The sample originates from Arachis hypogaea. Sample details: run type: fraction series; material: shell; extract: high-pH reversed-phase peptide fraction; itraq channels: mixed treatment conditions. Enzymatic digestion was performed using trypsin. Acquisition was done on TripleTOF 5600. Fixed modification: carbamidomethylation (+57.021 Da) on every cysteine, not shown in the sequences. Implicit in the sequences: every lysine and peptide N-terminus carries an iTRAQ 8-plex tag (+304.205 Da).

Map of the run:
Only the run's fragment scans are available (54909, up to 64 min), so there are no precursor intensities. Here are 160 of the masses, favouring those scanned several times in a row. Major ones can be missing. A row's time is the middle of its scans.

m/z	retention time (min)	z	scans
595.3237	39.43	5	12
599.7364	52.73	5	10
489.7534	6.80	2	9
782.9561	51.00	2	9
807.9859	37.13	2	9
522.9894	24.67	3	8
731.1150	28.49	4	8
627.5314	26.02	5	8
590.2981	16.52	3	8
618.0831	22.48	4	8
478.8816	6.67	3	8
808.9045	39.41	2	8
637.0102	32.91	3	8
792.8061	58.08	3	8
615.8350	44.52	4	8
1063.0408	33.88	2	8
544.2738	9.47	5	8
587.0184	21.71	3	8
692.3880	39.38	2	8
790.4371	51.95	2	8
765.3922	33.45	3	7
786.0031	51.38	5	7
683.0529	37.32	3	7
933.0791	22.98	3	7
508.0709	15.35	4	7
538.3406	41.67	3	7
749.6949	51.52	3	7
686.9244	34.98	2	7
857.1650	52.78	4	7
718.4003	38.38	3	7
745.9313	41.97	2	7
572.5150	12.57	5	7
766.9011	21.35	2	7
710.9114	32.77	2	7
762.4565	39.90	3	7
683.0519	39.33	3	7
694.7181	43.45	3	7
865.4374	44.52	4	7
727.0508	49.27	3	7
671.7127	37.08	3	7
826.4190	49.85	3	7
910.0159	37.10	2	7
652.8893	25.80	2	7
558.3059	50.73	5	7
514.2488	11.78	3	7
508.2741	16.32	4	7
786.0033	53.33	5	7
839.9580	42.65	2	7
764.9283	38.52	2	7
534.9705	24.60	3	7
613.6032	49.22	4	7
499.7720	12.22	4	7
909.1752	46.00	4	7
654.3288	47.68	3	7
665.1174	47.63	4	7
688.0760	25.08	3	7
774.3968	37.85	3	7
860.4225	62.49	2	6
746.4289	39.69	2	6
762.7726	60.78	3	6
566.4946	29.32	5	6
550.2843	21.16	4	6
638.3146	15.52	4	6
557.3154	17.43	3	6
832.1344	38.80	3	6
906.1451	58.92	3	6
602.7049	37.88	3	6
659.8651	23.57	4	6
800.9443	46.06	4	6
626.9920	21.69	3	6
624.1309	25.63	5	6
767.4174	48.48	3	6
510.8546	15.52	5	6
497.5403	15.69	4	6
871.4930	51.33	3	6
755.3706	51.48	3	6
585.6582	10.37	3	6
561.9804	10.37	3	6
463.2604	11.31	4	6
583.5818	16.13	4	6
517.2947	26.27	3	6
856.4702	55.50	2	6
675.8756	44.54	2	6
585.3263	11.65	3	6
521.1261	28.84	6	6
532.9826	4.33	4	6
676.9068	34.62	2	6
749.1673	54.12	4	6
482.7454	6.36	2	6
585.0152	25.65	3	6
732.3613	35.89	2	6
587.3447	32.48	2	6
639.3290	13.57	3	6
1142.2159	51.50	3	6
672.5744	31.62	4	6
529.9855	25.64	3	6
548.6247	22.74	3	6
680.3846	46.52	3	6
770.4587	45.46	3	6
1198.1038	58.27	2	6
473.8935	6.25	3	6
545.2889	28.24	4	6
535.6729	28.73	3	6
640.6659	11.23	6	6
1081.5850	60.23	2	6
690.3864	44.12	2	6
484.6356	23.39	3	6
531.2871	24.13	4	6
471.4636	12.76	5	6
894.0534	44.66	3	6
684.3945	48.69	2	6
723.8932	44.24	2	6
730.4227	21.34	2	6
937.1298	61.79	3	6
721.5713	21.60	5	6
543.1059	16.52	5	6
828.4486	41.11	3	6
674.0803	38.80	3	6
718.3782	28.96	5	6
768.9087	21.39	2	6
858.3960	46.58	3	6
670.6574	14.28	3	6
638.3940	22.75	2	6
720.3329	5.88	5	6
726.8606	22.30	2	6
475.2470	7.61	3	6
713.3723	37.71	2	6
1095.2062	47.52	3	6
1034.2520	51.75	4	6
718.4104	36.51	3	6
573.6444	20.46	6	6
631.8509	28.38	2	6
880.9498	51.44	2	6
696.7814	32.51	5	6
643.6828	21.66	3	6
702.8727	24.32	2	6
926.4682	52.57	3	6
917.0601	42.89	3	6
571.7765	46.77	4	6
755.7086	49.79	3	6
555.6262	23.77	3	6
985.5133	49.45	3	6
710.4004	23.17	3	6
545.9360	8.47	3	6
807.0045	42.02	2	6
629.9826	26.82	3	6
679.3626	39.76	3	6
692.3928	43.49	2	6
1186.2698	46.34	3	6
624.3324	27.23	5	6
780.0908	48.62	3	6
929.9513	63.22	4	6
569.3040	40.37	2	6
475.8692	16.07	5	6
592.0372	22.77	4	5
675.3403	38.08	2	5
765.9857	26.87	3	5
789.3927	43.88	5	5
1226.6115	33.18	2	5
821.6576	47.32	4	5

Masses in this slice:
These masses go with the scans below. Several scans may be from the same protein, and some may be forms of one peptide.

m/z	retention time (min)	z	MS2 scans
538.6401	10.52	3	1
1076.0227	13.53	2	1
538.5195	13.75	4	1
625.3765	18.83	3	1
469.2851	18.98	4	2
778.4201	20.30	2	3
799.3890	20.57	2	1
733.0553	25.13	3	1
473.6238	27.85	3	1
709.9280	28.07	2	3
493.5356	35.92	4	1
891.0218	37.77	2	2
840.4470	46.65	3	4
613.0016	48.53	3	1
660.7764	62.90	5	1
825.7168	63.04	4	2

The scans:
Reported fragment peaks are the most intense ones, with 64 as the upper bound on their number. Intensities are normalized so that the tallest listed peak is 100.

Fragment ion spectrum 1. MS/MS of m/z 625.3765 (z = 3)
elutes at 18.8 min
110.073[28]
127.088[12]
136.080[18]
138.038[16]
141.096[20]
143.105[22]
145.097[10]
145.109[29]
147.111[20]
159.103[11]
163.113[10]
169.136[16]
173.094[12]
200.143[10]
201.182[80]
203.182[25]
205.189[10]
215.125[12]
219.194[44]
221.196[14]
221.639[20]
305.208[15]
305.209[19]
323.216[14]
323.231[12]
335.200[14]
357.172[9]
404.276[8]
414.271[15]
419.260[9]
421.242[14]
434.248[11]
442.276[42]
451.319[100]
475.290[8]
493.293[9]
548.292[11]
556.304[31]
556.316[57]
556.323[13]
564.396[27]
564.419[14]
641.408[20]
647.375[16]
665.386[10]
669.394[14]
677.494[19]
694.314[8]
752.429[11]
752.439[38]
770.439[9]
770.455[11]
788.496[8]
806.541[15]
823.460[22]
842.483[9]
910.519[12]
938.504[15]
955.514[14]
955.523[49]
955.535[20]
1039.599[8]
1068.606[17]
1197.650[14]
Interpretation: HNITANIELIK
Estimated confidence: confident
Source protein: Enoyl reductase (ER) domain-containing protein (Ahy_B03g063593, A0A444ZXU4)
Peak labels:
451.32 → y1
564.40 → y2
677.49 → y3
806.54 → y4
442.28 → b1
221.64 → b1^2
556.32 → b2
669.39 → b3
335.20 → b3^2
770.44 → b4
421.24 → b5^2
955.52 → b6
1068.61 → b7
1197.65 → b8
752.44 → b4-H2O
823.46 → b5-H2O
938.50 → b6-NH3
414.27 → a1
641.41 → a3
110.07 → imm. H
305.21 → whole tag

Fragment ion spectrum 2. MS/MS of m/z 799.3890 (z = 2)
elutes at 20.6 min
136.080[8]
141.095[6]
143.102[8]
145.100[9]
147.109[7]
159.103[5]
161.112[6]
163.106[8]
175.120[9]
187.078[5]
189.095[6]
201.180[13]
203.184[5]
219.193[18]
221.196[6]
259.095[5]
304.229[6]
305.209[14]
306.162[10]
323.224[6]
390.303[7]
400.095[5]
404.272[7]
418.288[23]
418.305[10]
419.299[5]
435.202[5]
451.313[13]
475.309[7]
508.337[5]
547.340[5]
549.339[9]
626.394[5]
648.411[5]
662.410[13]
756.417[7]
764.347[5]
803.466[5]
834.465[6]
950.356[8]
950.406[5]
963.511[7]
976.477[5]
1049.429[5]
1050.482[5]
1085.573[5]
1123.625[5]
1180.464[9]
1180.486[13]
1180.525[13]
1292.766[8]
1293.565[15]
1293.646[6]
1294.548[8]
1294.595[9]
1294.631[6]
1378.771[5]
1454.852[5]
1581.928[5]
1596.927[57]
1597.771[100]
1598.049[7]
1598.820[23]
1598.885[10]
Interpretation: IMVGEEAEEMR
Estimated confidence: probable
Source protein: Glycosyltransferase (Ahy_B10g103188, A0A444X3J9)
Peak labels:
175.12 → y1
306.16 → y2
435.20 → y3
950.41 → y8
1180.49 → y10
418.31 → b1
549.34 → b2
648.41 → b3
834.47 → b5
963.51 → b6
390.30 → a1

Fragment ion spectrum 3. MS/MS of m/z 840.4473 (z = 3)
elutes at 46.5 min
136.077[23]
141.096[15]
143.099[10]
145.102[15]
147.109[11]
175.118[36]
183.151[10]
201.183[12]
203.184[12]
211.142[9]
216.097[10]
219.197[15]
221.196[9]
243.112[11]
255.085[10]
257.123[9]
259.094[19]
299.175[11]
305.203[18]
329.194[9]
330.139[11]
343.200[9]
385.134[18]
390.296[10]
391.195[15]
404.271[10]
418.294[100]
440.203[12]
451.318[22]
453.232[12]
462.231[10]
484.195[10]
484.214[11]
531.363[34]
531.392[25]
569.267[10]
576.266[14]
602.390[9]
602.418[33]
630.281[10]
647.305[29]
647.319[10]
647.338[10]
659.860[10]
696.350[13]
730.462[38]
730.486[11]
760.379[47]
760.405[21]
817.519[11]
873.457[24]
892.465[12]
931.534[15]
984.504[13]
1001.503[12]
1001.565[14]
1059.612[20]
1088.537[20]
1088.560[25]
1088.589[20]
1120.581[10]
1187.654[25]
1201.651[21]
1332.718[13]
Interpretation: IIAQSNQQMLSQILANASER
Estimated confidence: confident
Source protein: Translation initiation factor eIF2B subunit gamma (Ahy_B03g061727, A0A444ZRN4)
Peak labels:
175.12 → y1
391.20 → y3
462.23 → y4
576.27 → y5
647.31 → y6
760.41 → y7
1088.56 → y10
1201.65 → y11
1332.72 → y12
418.29 → b1
602.42 → b3
730.49 → b4
817.52 → b5
931.53 → b6
1059.61 → b7
1187.65 → b8
630.28 → y6-NH3
984.50 → y9-NH3
390.30 → a1
257.12 → ANA internal
330.14 → QSN internal

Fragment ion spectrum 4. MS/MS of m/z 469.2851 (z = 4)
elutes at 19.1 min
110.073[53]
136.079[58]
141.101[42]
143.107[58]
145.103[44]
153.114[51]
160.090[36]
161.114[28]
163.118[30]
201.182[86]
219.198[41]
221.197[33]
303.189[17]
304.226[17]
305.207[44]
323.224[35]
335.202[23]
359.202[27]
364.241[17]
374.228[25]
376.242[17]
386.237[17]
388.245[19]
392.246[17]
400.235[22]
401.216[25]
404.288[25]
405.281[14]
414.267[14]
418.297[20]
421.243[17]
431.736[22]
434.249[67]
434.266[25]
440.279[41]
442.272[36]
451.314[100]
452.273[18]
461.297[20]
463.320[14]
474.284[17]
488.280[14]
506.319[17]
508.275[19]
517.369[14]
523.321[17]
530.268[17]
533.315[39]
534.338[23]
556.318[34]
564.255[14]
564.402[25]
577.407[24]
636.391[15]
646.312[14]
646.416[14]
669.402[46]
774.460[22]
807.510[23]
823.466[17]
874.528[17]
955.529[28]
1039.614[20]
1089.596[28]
The same neutral mass as scan 1, in a different charge state and at about the same time. Shared peaks include scan 1's b1, b2, b3, b3^2, b5^2, b6, y1 and y2.
Interpretation: HNITANIELIK
Estimated confidence: confident
Source protein: Enoyl reductase (ER) domain-containing protein (Ahy_B03g063593, A0A444ZXU4)
Peak labels:
451.31 → y1
564.40 → y2
442.27 → b1
556.32 → b2
669.40 → b3
335.20 → b3^2
421.24 → b5^2
955.53 → b6
823.47 → b5-H2O
110.07 → imm. H

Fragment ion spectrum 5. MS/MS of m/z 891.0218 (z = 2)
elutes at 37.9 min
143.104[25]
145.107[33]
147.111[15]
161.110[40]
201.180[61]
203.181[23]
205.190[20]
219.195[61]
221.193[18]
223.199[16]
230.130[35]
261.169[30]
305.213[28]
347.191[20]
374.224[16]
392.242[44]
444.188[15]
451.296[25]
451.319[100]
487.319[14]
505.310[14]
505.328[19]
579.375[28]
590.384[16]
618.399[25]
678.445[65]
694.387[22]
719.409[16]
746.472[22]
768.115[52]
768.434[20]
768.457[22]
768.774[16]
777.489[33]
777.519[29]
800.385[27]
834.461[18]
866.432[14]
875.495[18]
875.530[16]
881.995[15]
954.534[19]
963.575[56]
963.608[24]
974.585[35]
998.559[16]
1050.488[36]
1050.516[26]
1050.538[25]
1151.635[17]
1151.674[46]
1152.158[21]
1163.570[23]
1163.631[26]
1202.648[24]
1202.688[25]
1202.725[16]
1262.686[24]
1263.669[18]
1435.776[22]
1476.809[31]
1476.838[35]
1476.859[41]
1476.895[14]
Interpretation: SILQEVLDQK
Estimated confidence: confident
Source protein: Translation initiation factor eIF2B subunit gamma (Ahy_B03g061727, A0A444ZRN4)
Peak labels:
451.32 → y1
579.38 → y2
392.24 → b1
505.33 → b2
746.47 → b4
875.53 → b5
974.59 → b6
1202.69 → b8
487.32 → b2-H2O
305.21 → whole tag

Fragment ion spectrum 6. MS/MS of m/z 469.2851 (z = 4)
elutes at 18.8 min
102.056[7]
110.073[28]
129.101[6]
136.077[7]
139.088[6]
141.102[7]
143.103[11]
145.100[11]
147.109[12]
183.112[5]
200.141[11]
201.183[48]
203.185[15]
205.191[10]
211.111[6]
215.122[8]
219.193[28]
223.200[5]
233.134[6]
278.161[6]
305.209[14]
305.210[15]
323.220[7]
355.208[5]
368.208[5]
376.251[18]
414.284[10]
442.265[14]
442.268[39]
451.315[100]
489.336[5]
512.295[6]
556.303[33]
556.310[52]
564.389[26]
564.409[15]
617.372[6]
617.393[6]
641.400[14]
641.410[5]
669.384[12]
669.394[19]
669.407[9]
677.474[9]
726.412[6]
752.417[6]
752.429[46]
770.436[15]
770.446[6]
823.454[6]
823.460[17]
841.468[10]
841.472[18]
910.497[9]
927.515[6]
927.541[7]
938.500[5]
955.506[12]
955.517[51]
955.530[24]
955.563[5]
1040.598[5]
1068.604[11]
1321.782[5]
The same precursor as scan 4 and at about the same time. The peaks in common include scan 4's b1, b2, b3, b6, y1 and y2.
Interpretation: HNITANIELIK
Estimated confidence: confident
Source protein: Enoyl reductase (ER) domain-containing protein (Ahy_B03g063593, A0A444ZXU4)
Peak labels:
451.32 → y1
564.41 → y2
677.47 → y3
442.27 → b1
556.31 → b2
669.39 → b3
770.45 → b4
841.47 → b5
955.53 → b6
1068.60 → b7
752.43 → b4-H2O
823.46 → b5-H2O
938.50 → b6-NH3
414.28 → a1
641.40 → a3
102.06 → imm. E
110.07 → imm. H
305.21 → whole tag

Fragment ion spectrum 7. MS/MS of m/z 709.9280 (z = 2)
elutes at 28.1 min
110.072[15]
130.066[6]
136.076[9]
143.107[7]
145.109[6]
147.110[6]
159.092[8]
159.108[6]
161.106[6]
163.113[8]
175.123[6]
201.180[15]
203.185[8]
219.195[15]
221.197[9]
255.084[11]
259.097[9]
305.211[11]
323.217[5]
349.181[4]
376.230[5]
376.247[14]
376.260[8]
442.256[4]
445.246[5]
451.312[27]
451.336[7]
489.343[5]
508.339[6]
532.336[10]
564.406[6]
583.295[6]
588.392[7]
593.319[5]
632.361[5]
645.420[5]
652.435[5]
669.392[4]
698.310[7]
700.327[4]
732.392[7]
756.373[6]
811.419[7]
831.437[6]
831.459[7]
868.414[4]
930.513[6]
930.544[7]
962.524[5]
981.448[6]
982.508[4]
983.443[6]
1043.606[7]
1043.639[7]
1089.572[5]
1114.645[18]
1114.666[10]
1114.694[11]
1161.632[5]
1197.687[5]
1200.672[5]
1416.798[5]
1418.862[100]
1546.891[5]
Interpretation: ALVVAAQLSSR
Estimated confidence: probable
Source protein: Chaperone protein ClpB1 (Ahy_A01g000191, A0A445EJN5)
Peak labels:
349.18 → y3
732.39 → y7
831.46 → y8
930.54 → y9
1043.61 → y10
376.25 → b1
489.34 → b2
588.39 → b3
445.25 → y4-NH3
305.21 → whole tag

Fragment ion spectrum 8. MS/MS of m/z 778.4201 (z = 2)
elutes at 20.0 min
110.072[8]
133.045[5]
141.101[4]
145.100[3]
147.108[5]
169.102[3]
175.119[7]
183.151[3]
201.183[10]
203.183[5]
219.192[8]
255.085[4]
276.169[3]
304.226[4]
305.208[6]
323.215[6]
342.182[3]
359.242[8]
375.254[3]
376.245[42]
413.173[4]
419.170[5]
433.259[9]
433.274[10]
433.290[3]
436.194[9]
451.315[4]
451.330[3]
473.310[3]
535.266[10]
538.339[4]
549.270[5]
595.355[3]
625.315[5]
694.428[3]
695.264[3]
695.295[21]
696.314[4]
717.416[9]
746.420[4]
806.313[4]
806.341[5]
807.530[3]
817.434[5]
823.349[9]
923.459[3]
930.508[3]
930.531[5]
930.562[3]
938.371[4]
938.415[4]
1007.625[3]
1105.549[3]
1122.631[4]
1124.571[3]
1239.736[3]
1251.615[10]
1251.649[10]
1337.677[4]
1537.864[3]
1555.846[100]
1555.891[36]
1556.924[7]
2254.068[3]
Interpretation: QISSQFSDALR
Estimated confidence: probable
Source protein: DUF7725 domain-containing protein (Ahy_B10g103801, A0A444X467)
Peak labels:
175.12 → y1
359.24 → y3
923.46 → y8
433.27 → b1
1105.55 → y10-H2O
1251.62 → b9-NH3
1555.85 → precursor

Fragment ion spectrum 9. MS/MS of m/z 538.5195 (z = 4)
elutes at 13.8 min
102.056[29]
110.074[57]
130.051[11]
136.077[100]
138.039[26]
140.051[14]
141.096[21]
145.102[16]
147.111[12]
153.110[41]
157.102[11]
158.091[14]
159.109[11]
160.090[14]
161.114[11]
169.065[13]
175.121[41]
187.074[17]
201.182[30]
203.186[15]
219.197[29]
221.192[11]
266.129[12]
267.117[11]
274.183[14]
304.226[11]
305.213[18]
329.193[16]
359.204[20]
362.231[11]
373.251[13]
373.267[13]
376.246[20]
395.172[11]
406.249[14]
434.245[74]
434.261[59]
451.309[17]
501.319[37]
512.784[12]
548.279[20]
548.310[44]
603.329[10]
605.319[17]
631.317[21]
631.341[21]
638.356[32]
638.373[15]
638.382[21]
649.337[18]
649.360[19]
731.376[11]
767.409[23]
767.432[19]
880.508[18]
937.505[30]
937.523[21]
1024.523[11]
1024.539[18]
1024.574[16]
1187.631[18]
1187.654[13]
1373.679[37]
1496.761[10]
Interpretation: ENTEGEYSGLEHQVVR
Estimated confidence: confident
Source protein: Isopropylmalate dehydrogenase-like domain-containing protein (Ahy_A02g005503, A0A445E6U6)
Peak labels:
175.12 → y1
274.18 → y2
373.25 → y3
501.32 → y4
638.37 → y5
767.41 → y6
880.51 → y7
937.52 → y8
1024.54 → y9
512.78 → y9^2
1187.63 → y10
1373.68 → y12
434.26 → b1
649.34 → b3
158.09 → y1-NH3
631.34 → b3-H2O
102.06 → imm. E
110.07 → imm. H
136.08 → imm. Y
305.21 → whole tag

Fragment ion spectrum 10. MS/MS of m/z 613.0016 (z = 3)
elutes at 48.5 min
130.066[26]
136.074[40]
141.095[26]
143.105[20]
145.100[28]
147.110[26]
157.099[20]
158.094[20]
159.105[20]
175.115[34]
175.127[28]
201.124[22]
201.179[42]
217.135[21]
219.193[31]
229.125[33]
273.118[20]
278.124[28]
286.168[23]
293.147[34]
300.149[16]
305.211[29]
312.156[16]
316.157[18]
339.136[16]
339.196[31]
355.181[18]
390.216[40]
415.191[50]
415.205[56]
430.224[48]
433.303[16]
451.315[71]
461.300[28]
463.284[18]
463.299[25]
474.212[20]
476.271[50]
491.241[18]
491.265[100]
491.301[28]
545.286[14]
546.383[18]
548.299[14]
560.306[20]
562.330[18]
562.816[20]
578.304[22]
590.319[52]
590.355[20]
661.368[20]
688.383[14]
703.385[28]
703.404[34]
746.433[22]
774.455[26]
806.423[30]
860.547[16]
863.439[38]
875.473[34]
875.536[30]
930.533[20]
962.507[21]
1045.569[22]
Interpretation: WSLN[Deamidated]GVTALVTGGTR
Estimated confidence: probable
Source protein: Tropinone reductase (Ahy_A03g011400, A0A445DQP2)
Peak labels:
390.22 → y4
491.27 → y5
590.32 → y6
703.40 → y7
774.46 → y8
491.30 → b1
806.42 → b4
962.51 → b6
158.09 → y1-NH3
316.16 → y3-NH3
560.31 → b2-H2O
1045.57 → b7-H2O
463.30 → a1
305.21 → whole tag

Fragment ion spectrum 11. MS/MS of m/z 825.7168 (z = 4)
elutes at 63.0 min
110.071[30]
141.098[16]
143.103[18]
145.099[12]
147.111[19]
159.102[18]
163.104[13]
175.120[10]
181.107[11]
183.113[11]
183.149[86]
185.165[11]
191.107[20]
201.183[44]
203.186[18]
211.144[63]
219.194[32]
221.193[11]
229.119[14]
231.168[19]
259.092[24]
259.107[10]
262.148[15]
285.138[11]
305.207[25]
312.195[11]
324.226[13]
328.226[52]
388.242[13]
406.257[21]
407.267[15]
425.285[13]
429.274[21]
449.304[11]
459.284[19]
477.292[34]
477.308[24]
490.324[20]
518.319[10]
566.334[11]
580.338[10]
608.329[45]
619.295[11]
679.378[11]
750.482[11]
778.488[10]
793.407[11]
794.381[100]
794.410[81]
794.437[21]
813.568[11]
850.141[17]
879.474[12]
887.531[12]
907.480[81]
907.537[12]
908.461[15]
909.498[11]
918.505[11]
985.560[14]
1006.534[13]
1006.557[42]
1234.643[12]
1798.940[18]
Interpretation: TAMADLVLDNLEAHFLGKPLLTPLV
Estimated confidence: confident
Source protein: glyoxylate reductase (NADP(+)) (Ahy_B09g094879, A0A444XCB6)
Peak labels:
231.17 → y2
328.23 → y3
429.27 → y4
406.26 → b1
477.29 → b2
608.33 → b3
679.38 → b4
794.41 → b5
907.48 → b6
1006.56 → b7
1234.64 → b9
1798.94 → b14
850.14 → b18^3
459.28 → b2-H2O
449.30 → a2
580.34 → a3
750.48 → FLGK internal
110.07 → imm. H

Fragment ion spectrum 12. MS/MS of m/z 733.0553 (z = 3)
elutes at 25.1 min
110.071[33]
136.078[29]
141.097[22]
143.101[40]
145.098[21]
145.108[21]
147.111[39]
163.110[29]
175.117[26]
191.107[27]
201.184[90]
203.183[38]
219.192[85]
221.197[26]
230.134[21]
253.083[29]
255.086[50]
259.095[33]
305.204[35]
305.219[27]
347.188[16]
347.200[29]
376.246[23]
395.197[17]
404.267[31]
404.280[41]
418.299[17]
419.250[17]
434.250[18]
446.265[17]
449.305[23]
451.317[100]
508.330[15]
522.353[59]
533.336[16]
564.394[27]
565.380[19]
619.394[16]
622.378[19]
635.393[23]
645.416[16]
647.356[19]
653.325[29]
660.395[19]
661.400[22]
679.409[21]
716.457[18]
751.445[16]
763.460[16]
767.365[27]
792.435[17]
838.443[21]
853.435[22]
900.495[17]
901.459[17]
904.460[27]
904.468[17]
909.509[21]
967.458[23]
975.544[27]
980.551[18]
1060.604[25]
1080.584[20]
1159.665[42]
Interpretation: AAEAQEALEEESLAK
Estimated confidence: probable
Source protein: ATP-dependent helicase ATRX (Ahy_B09g096890, A0A444XMU7)
Peak labels:
451.32 → y1
522.35 → y2
980.55 → y6
376.25 → b1
647.36 → b4
904.47 → b6

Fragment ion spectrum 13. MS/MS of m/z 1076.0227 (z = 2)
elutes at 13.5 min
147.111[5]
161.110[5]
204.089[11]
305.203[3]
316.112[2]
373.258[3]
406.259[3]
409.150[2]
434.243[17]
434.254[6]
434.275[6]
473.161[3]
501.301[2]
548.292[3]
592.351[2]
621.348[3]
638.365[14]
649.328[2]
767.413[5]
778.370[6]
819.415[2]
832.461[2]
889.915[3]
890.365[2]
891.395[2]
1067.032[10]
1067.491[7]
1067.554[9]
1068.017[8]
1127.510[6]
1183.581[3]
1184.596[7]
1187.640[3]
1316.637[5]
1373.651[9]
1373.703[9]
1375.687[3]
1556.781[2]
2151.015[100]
Same neutral mass as scan 9, at another charge and at about the same time. Shared peaks include that scan's b1, y3, y5, y6, y10 and y12.
Interpretation: ENTEGEYSGLEHQVVR
Estimated confidence: confident
Source protein: Isopropylmalate dehydrogenase-like domain-containing protein (Ahy_A02g005503, A0A445E6U6)
Peak labels:
373.26 → y3
638.37 → y5
767.41 → y6
1187.64 → y10
1316.64 → y11
1373.70 → y12
434.25 → b1
548.29 → b2
1127.51 → b7
889.92 → b13^2
406.26 → a1
621.35 → a3
1067.03 → precursor-H2O^2
316.11 → EGE internal

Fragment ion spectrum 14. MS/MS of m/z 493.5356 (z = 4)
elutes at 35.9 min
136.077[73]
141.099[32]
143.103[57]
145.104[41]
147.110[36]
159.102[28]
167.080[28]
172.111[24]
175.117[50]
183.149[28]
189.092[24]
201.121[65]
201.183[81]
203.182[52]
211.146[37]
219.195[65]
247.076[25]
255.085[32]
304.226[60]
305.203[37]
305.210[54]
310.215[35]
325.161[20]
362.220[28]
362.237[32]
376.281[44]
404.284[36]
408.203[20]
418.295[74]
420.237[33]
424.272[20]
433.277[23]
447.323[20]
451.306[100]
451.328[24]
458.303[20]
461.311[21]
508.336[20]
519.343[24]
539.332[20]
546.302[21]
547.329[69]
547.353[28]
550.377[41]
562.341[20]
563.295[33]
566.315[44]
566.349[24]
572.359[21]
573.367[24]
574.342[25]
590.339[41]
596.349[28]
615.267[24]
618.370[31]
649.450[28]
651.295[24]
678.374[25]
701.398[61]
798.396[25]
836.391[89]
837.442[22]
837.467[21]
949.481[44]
Interpretation: VGEMDIYPLVVK
Estimated confidence: probable
Source protein: RING-type E3 ubiquitin transferase (Ahy_A02g005484, A0A445E6Y4)
Peak labels:
451.31 → y1
550.38 → y2
649.45 → y3
404.28 → b1
461.31 → b2
590.34 → b3
836.39 → b5
949.48 → b6
376.28 → a1
562.34 → a3
136.08 → imm. Y
305.21 → whole tag

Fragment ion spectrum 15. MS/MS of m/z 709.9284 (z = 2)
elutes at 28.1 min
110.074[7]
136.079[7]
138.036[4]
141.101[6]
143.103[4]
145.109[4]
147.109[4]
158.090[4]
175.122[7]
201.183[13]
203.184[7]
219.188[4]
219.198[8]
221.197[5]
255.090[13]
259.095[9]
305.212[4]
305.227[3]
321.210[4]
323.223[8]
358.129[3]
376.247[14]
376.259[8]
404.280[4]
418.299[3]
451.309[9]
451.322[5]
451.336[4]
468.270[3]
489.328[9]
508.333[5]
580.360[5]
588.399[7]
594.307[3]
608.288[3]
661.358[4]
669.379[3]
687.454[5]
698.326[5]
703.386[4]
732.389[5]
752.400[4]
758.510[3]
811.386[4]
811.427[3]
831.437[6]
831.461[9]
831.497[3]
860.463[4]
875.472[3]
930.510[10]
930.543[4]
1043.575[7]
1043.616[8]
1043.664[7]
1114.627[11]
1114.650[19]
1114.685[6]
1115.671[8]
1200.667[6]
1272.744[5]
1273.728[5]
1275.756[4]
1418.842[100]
The same precursor as scan 7 and at about the same time. Recurring here: that scan's b1, b3, y7, y8, y9 and y10.
Interpretation: ALVVAAQLSSR
Estimated confidence: confident
Source protein: Chaperone protein ClpB1 (Ahy_A01g000191, A0A445EJN5)
Peak labels:
175.12 → y1
661.36 → y6
732.39 → y7
831.46 → y8
930.54 → y9
1043.62 → y10
376.25 → b1
489.33 → b2
588.40 → b3
687.45 → b4
758.51 → b5
158.09 → y1-NH3
305.21 → whole tag

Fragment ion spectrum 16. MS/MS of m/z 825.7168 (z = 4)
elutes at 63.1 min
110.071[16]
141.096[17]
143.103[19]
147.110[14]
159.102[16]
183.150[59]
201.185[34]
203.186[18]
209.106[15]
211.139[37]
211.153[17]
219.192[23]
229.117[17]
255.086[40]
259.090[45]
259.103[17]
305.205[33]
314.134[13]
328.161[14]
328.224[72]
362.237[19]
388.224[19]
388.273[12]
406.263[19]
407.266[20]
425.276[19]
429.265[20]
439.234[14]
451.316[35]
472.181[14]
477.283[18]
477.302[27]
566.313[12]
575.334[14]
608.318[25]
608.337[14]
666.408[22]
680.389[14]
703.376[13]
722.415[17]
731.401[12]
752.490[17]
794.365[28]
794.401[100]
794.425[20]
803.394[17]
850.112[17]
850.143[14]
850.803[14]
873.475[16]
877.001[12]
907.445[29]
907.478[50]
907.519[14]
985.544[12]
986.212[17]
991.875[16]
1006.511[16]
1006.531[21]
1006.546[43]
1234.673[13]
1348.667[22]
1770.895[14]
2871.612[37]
Same precursor as scan 11 and at about the same time. The peaks in common include scan 11's b2, b3, b5, b6, b7, b18^3, y3 and y4.
Interpretation: TAMADLVLDNLEAHFLGKPLLTPLV
Estimated confidence: probable
Source protein: glyoxylate reductase (NADP(+)) (Ahy_B09g094879, A0A444XCB6)
Peak labels:
328.22 → y3
429.27 → y4
752.49 → y7
406.26 → b1
477.30 → b2
608.34 → b3
794.40 → b5
907.48 → b6
1006.55 → b7
1234.67 → b9
850.14 → b18^3
2871.61 → b21
425.28 → PLLT internal
110.07 → imm. H

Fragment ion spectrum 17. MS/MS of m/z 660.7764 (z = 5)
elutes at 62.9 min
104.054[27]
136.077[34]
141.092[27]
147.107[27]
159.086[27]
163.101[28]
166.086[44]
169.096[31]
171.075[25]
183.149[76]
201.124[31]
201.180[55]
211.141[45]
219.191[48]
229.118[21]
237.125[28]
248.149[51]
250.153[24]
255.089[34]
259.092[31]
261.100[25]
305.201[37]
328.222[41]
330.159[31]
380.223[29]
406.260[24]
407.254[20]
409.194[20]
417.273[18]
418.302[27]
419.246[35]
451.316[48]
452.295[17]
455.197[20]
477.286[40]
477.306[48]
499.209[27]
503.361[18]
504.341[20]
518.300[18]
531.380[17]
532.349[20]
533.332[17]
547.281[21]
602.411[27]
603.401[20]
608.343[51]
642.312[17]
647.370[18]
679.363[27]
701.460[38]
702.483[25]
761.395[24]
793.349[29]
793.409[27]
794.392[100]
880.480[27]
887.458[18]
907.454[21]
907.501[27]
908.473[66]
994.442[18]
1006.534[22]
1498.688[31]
The same neutral mass as scan 11, at another charge and at about the same time. Shared peaks include scan 11's b1, b3, b4, b5, b6 and y3.
Interpretation: TAMADLVLDNLEAHFLGKPLLTPLV
Estimated confidence: probable
Source protein: glyoxylate reductase (NADP(+)) (Ahy_B09g094879, A0A444XCB6)
Peak labels:
328.22 → y3
406.26 → b1
477.31 → b2
608.34 → b3
679.36 → b4
794.39 → b5
907.50 → b6
104.05 → imm. M

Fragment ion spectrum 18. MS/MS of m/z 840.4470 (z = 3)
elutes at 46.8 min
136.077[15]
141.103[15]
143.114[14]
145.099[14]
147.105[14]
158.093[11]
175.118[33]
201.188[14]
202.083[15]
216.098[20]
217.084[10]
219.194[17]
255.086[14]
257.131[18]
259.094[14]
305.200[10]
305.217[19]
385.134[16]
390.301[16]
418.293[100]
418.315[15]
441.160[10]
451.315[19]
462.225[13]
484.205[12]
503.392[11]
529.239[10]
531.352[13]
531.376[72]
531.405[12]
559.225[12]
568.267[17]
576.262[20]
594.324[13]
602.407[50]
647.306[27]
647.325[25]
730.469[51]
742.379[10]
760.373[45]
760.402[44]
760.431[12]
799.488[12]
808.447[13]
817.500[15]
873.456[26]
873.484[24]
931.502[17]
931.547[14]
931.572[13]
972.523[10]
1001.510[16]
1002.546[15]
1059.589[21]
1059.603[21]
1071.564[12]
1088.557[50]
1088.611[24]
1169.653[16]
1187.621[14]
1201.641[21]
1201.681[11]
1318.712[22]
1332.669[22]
The same precursor as scan 3 and at about the same time. Shared peaks include that scan's b7, y1, y4, y5, y6, y7, y10 and y11.
Interpretation: IIAQSNQQMLSQILANASER
Estimated confidence: confident
Source protein: Translation initiation factor eIF2B subunit gamma (Ahy_B03g061727, A0A444ZRN4)
Peak labels:
175.12 → y1
462.23 → y4
576.26 → y5
647.31 → y6
760.40 → y7
873.48 → y8
1001.51 → y9
1088.56 → y10
1201.64 → y11
1332.67 → y12
418.29 → b1
531.38 → b2
602.41 → b3
730.47 → b4
817.50 → b5
931.55 → b6
1059.60 → b7
1318.71 → b9
158.09 → y1-NH3
742.38 → y7-H2O
799.49 → b5-H2O
1169.65 → b8-H2O
390.30 → a1

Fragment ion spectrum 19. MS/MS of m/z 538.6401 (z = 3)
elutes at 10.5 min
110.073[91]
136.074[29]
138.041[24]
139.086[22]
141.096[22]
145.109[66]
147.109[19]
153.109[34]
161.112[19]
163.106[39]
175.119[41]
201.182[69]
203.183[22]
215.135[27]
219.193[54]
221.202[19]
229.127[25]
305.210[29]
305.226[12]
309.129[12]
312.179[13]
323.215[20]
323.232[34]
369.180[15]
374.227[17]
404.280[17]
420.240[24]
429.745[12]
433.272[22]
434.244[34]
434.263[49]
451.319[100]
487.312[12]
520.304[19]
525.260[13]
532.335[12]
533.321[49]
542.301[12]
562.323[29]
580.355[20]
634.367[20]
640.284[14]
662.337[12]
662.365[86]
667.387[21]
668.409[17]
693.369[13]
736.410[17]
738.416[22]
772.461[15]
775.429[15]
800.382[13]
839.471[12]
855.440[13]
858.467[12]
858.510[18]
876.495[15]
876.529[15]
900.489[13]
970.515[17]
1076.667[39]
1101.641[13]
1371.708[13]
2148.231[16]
Interpretation: EVEITASEK
Estimated confidence: confident
Source protein: PHD-type zinc finger plants domain-containing protein (Ahy_B02g057974, A0A445ADI0)
Peak labels:
451.32 → y1
580.36 → y2
667.39 → y3
738.42 → y4
839.47 → y5
420.24 → y5^2
434.26 → b1
533.32 → b2
662.37 → b3
876.50 → b5
858.47 → b5-H2O
634.37 → a3
305.21 → whole tag

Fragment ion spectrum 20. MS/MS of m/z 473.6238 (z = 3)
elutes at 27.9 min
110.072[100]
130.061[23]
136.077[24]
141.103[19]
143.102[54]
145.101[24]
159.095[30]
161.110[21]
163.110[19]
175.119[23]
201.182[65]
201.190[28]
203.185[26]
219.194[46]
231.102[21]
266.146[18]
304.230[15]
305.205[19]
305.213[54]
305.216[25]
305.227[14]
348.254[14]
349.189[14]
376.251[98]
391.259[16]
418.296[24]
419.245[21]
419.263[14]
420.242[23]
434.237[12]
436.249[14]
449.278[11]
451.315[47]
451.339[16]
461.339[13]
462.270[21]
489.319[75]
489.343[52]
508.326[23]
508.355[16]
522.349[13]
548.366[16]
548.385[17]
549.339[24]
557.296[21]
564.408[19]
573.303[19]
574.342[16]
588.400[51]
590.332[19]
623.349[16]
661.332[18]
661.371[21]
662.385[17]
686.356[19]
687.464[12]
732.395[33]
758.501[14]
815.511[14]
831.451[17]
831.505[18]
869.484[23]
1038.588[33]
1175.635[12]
Same neutral mass as scan 15, in a different charge state and at about the same time. Shared peaks include that scan's b1, b3, b4, b5, y1, y6 and y7.
Interpretation: ALVVAAQLSSR
Estimated confidence: confident
Source protein: Chaperone protein ClpB1 (Ahy_A01g000191, A0A445EJN5)
Peak labels:
175.12 → y1
349.19 → y3
462.27 → y4
590.33 → y5
661.37 → y6
732.40 → y7
376.25 → b1
489.34 → b2
588.40 → b3
687.46 → b4
758.50 → b5
573.30 → y5-NH3
348.25 → a1
461.34 → a2
305.21 → whole tag

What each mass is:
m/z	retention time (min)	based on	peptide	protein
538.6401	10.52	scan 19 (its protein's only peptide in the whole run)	EVEITASEK	PHD-type zinc finger plants domain-containing protein (A0A445ADI0) (rests on one peptide)
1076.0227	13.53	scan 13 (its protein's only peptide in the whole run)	ENTEGEYSGLEHQVVR	Isopropylmalate dehydrogenase-like domain-containing protein (A0A445E6U6) (rests on one peptide)
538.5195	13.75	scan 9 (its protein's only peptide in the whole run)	ENTEGEYSGLEHQVVR	Isopropylmalate dehydrogenase-like domain-containing protein (A0A445E6U6) (rests on one peptide)
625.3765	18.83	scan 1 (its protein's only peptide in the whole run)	HNITANIELIK	Enoyl reductase (ER) domain-containing protein (A0A444ZXU4) (rests on one peptide)
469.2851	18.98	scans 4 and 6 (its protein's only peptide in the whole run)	HNITANIELIK	Enoyl reductase (ER) domain-containing protein (A0A444ZXU4) (rests on one peptide)
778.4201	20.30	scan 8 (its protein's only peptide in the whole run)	QISSQFSDALR	DUF7725 domain-containing protein (A0A444X467) (rests on one peptide)
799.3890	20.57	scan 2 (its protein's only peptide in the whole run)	IMVGEEAEEMR	Glycosyltransferase (A0A444X3J9) (rests on one peptide)
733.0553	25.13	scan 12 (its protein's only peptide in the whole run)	AAEAQEALEEESLAK	ATP-dependent helicase ATRX (A0A444XMU7) (rests on one peptide)
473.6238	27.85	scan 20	ALVVAAQLSSR	Chaperone protein ClpB1 (A0A445EJN5)
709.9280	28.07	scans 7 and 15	ALVVAAQLSSR	Chaperone protein ClpB1 (A0A445EJN5)
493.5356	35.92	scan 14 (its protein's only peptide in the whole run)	VGEMDIYPLVVK	RING-type E3 ubiquitin transferase (A0A445E6Y4) (rests on one peptide)
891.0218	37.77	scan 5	SILQEVLDQK	Translation initiation factor eIF2B subunit gamma (A0A444ZRN4)
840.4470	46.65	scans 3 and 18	IIAQSNQQMLSQILANASER	Translation initiation factor eIF2B subunit gamma (A0A444ZRN4)
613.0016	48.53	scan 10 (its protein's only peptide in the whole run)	WSLN[Deamidated]GVTALVTGGTR	Tropinone reductase (A0A445DQP2) (rests on one peptide)
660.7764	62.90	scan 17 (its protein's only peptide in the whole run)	TAMADLVLDNLEAHFLGKPLLTPLV	glyoxylate reductase (NADP(+)) (A0A444XCB6) (rests on one peptide)
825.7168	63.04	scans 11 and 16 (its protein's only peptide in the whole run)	TAMADLVLDNLEAHFLGKPLLTPLV	glyoxylate reductase (NADP(+)) (A0A444XCB6) (rests on one peptide)

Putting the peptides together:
- Scans 3, 5 and 18: 2 peptides of Translation initiation factor eIF2B subunit gamma (Ahy_B03g061727, A0A444ZRN4). These scans cover residues 256-265 and 304-323 of its 496 residues.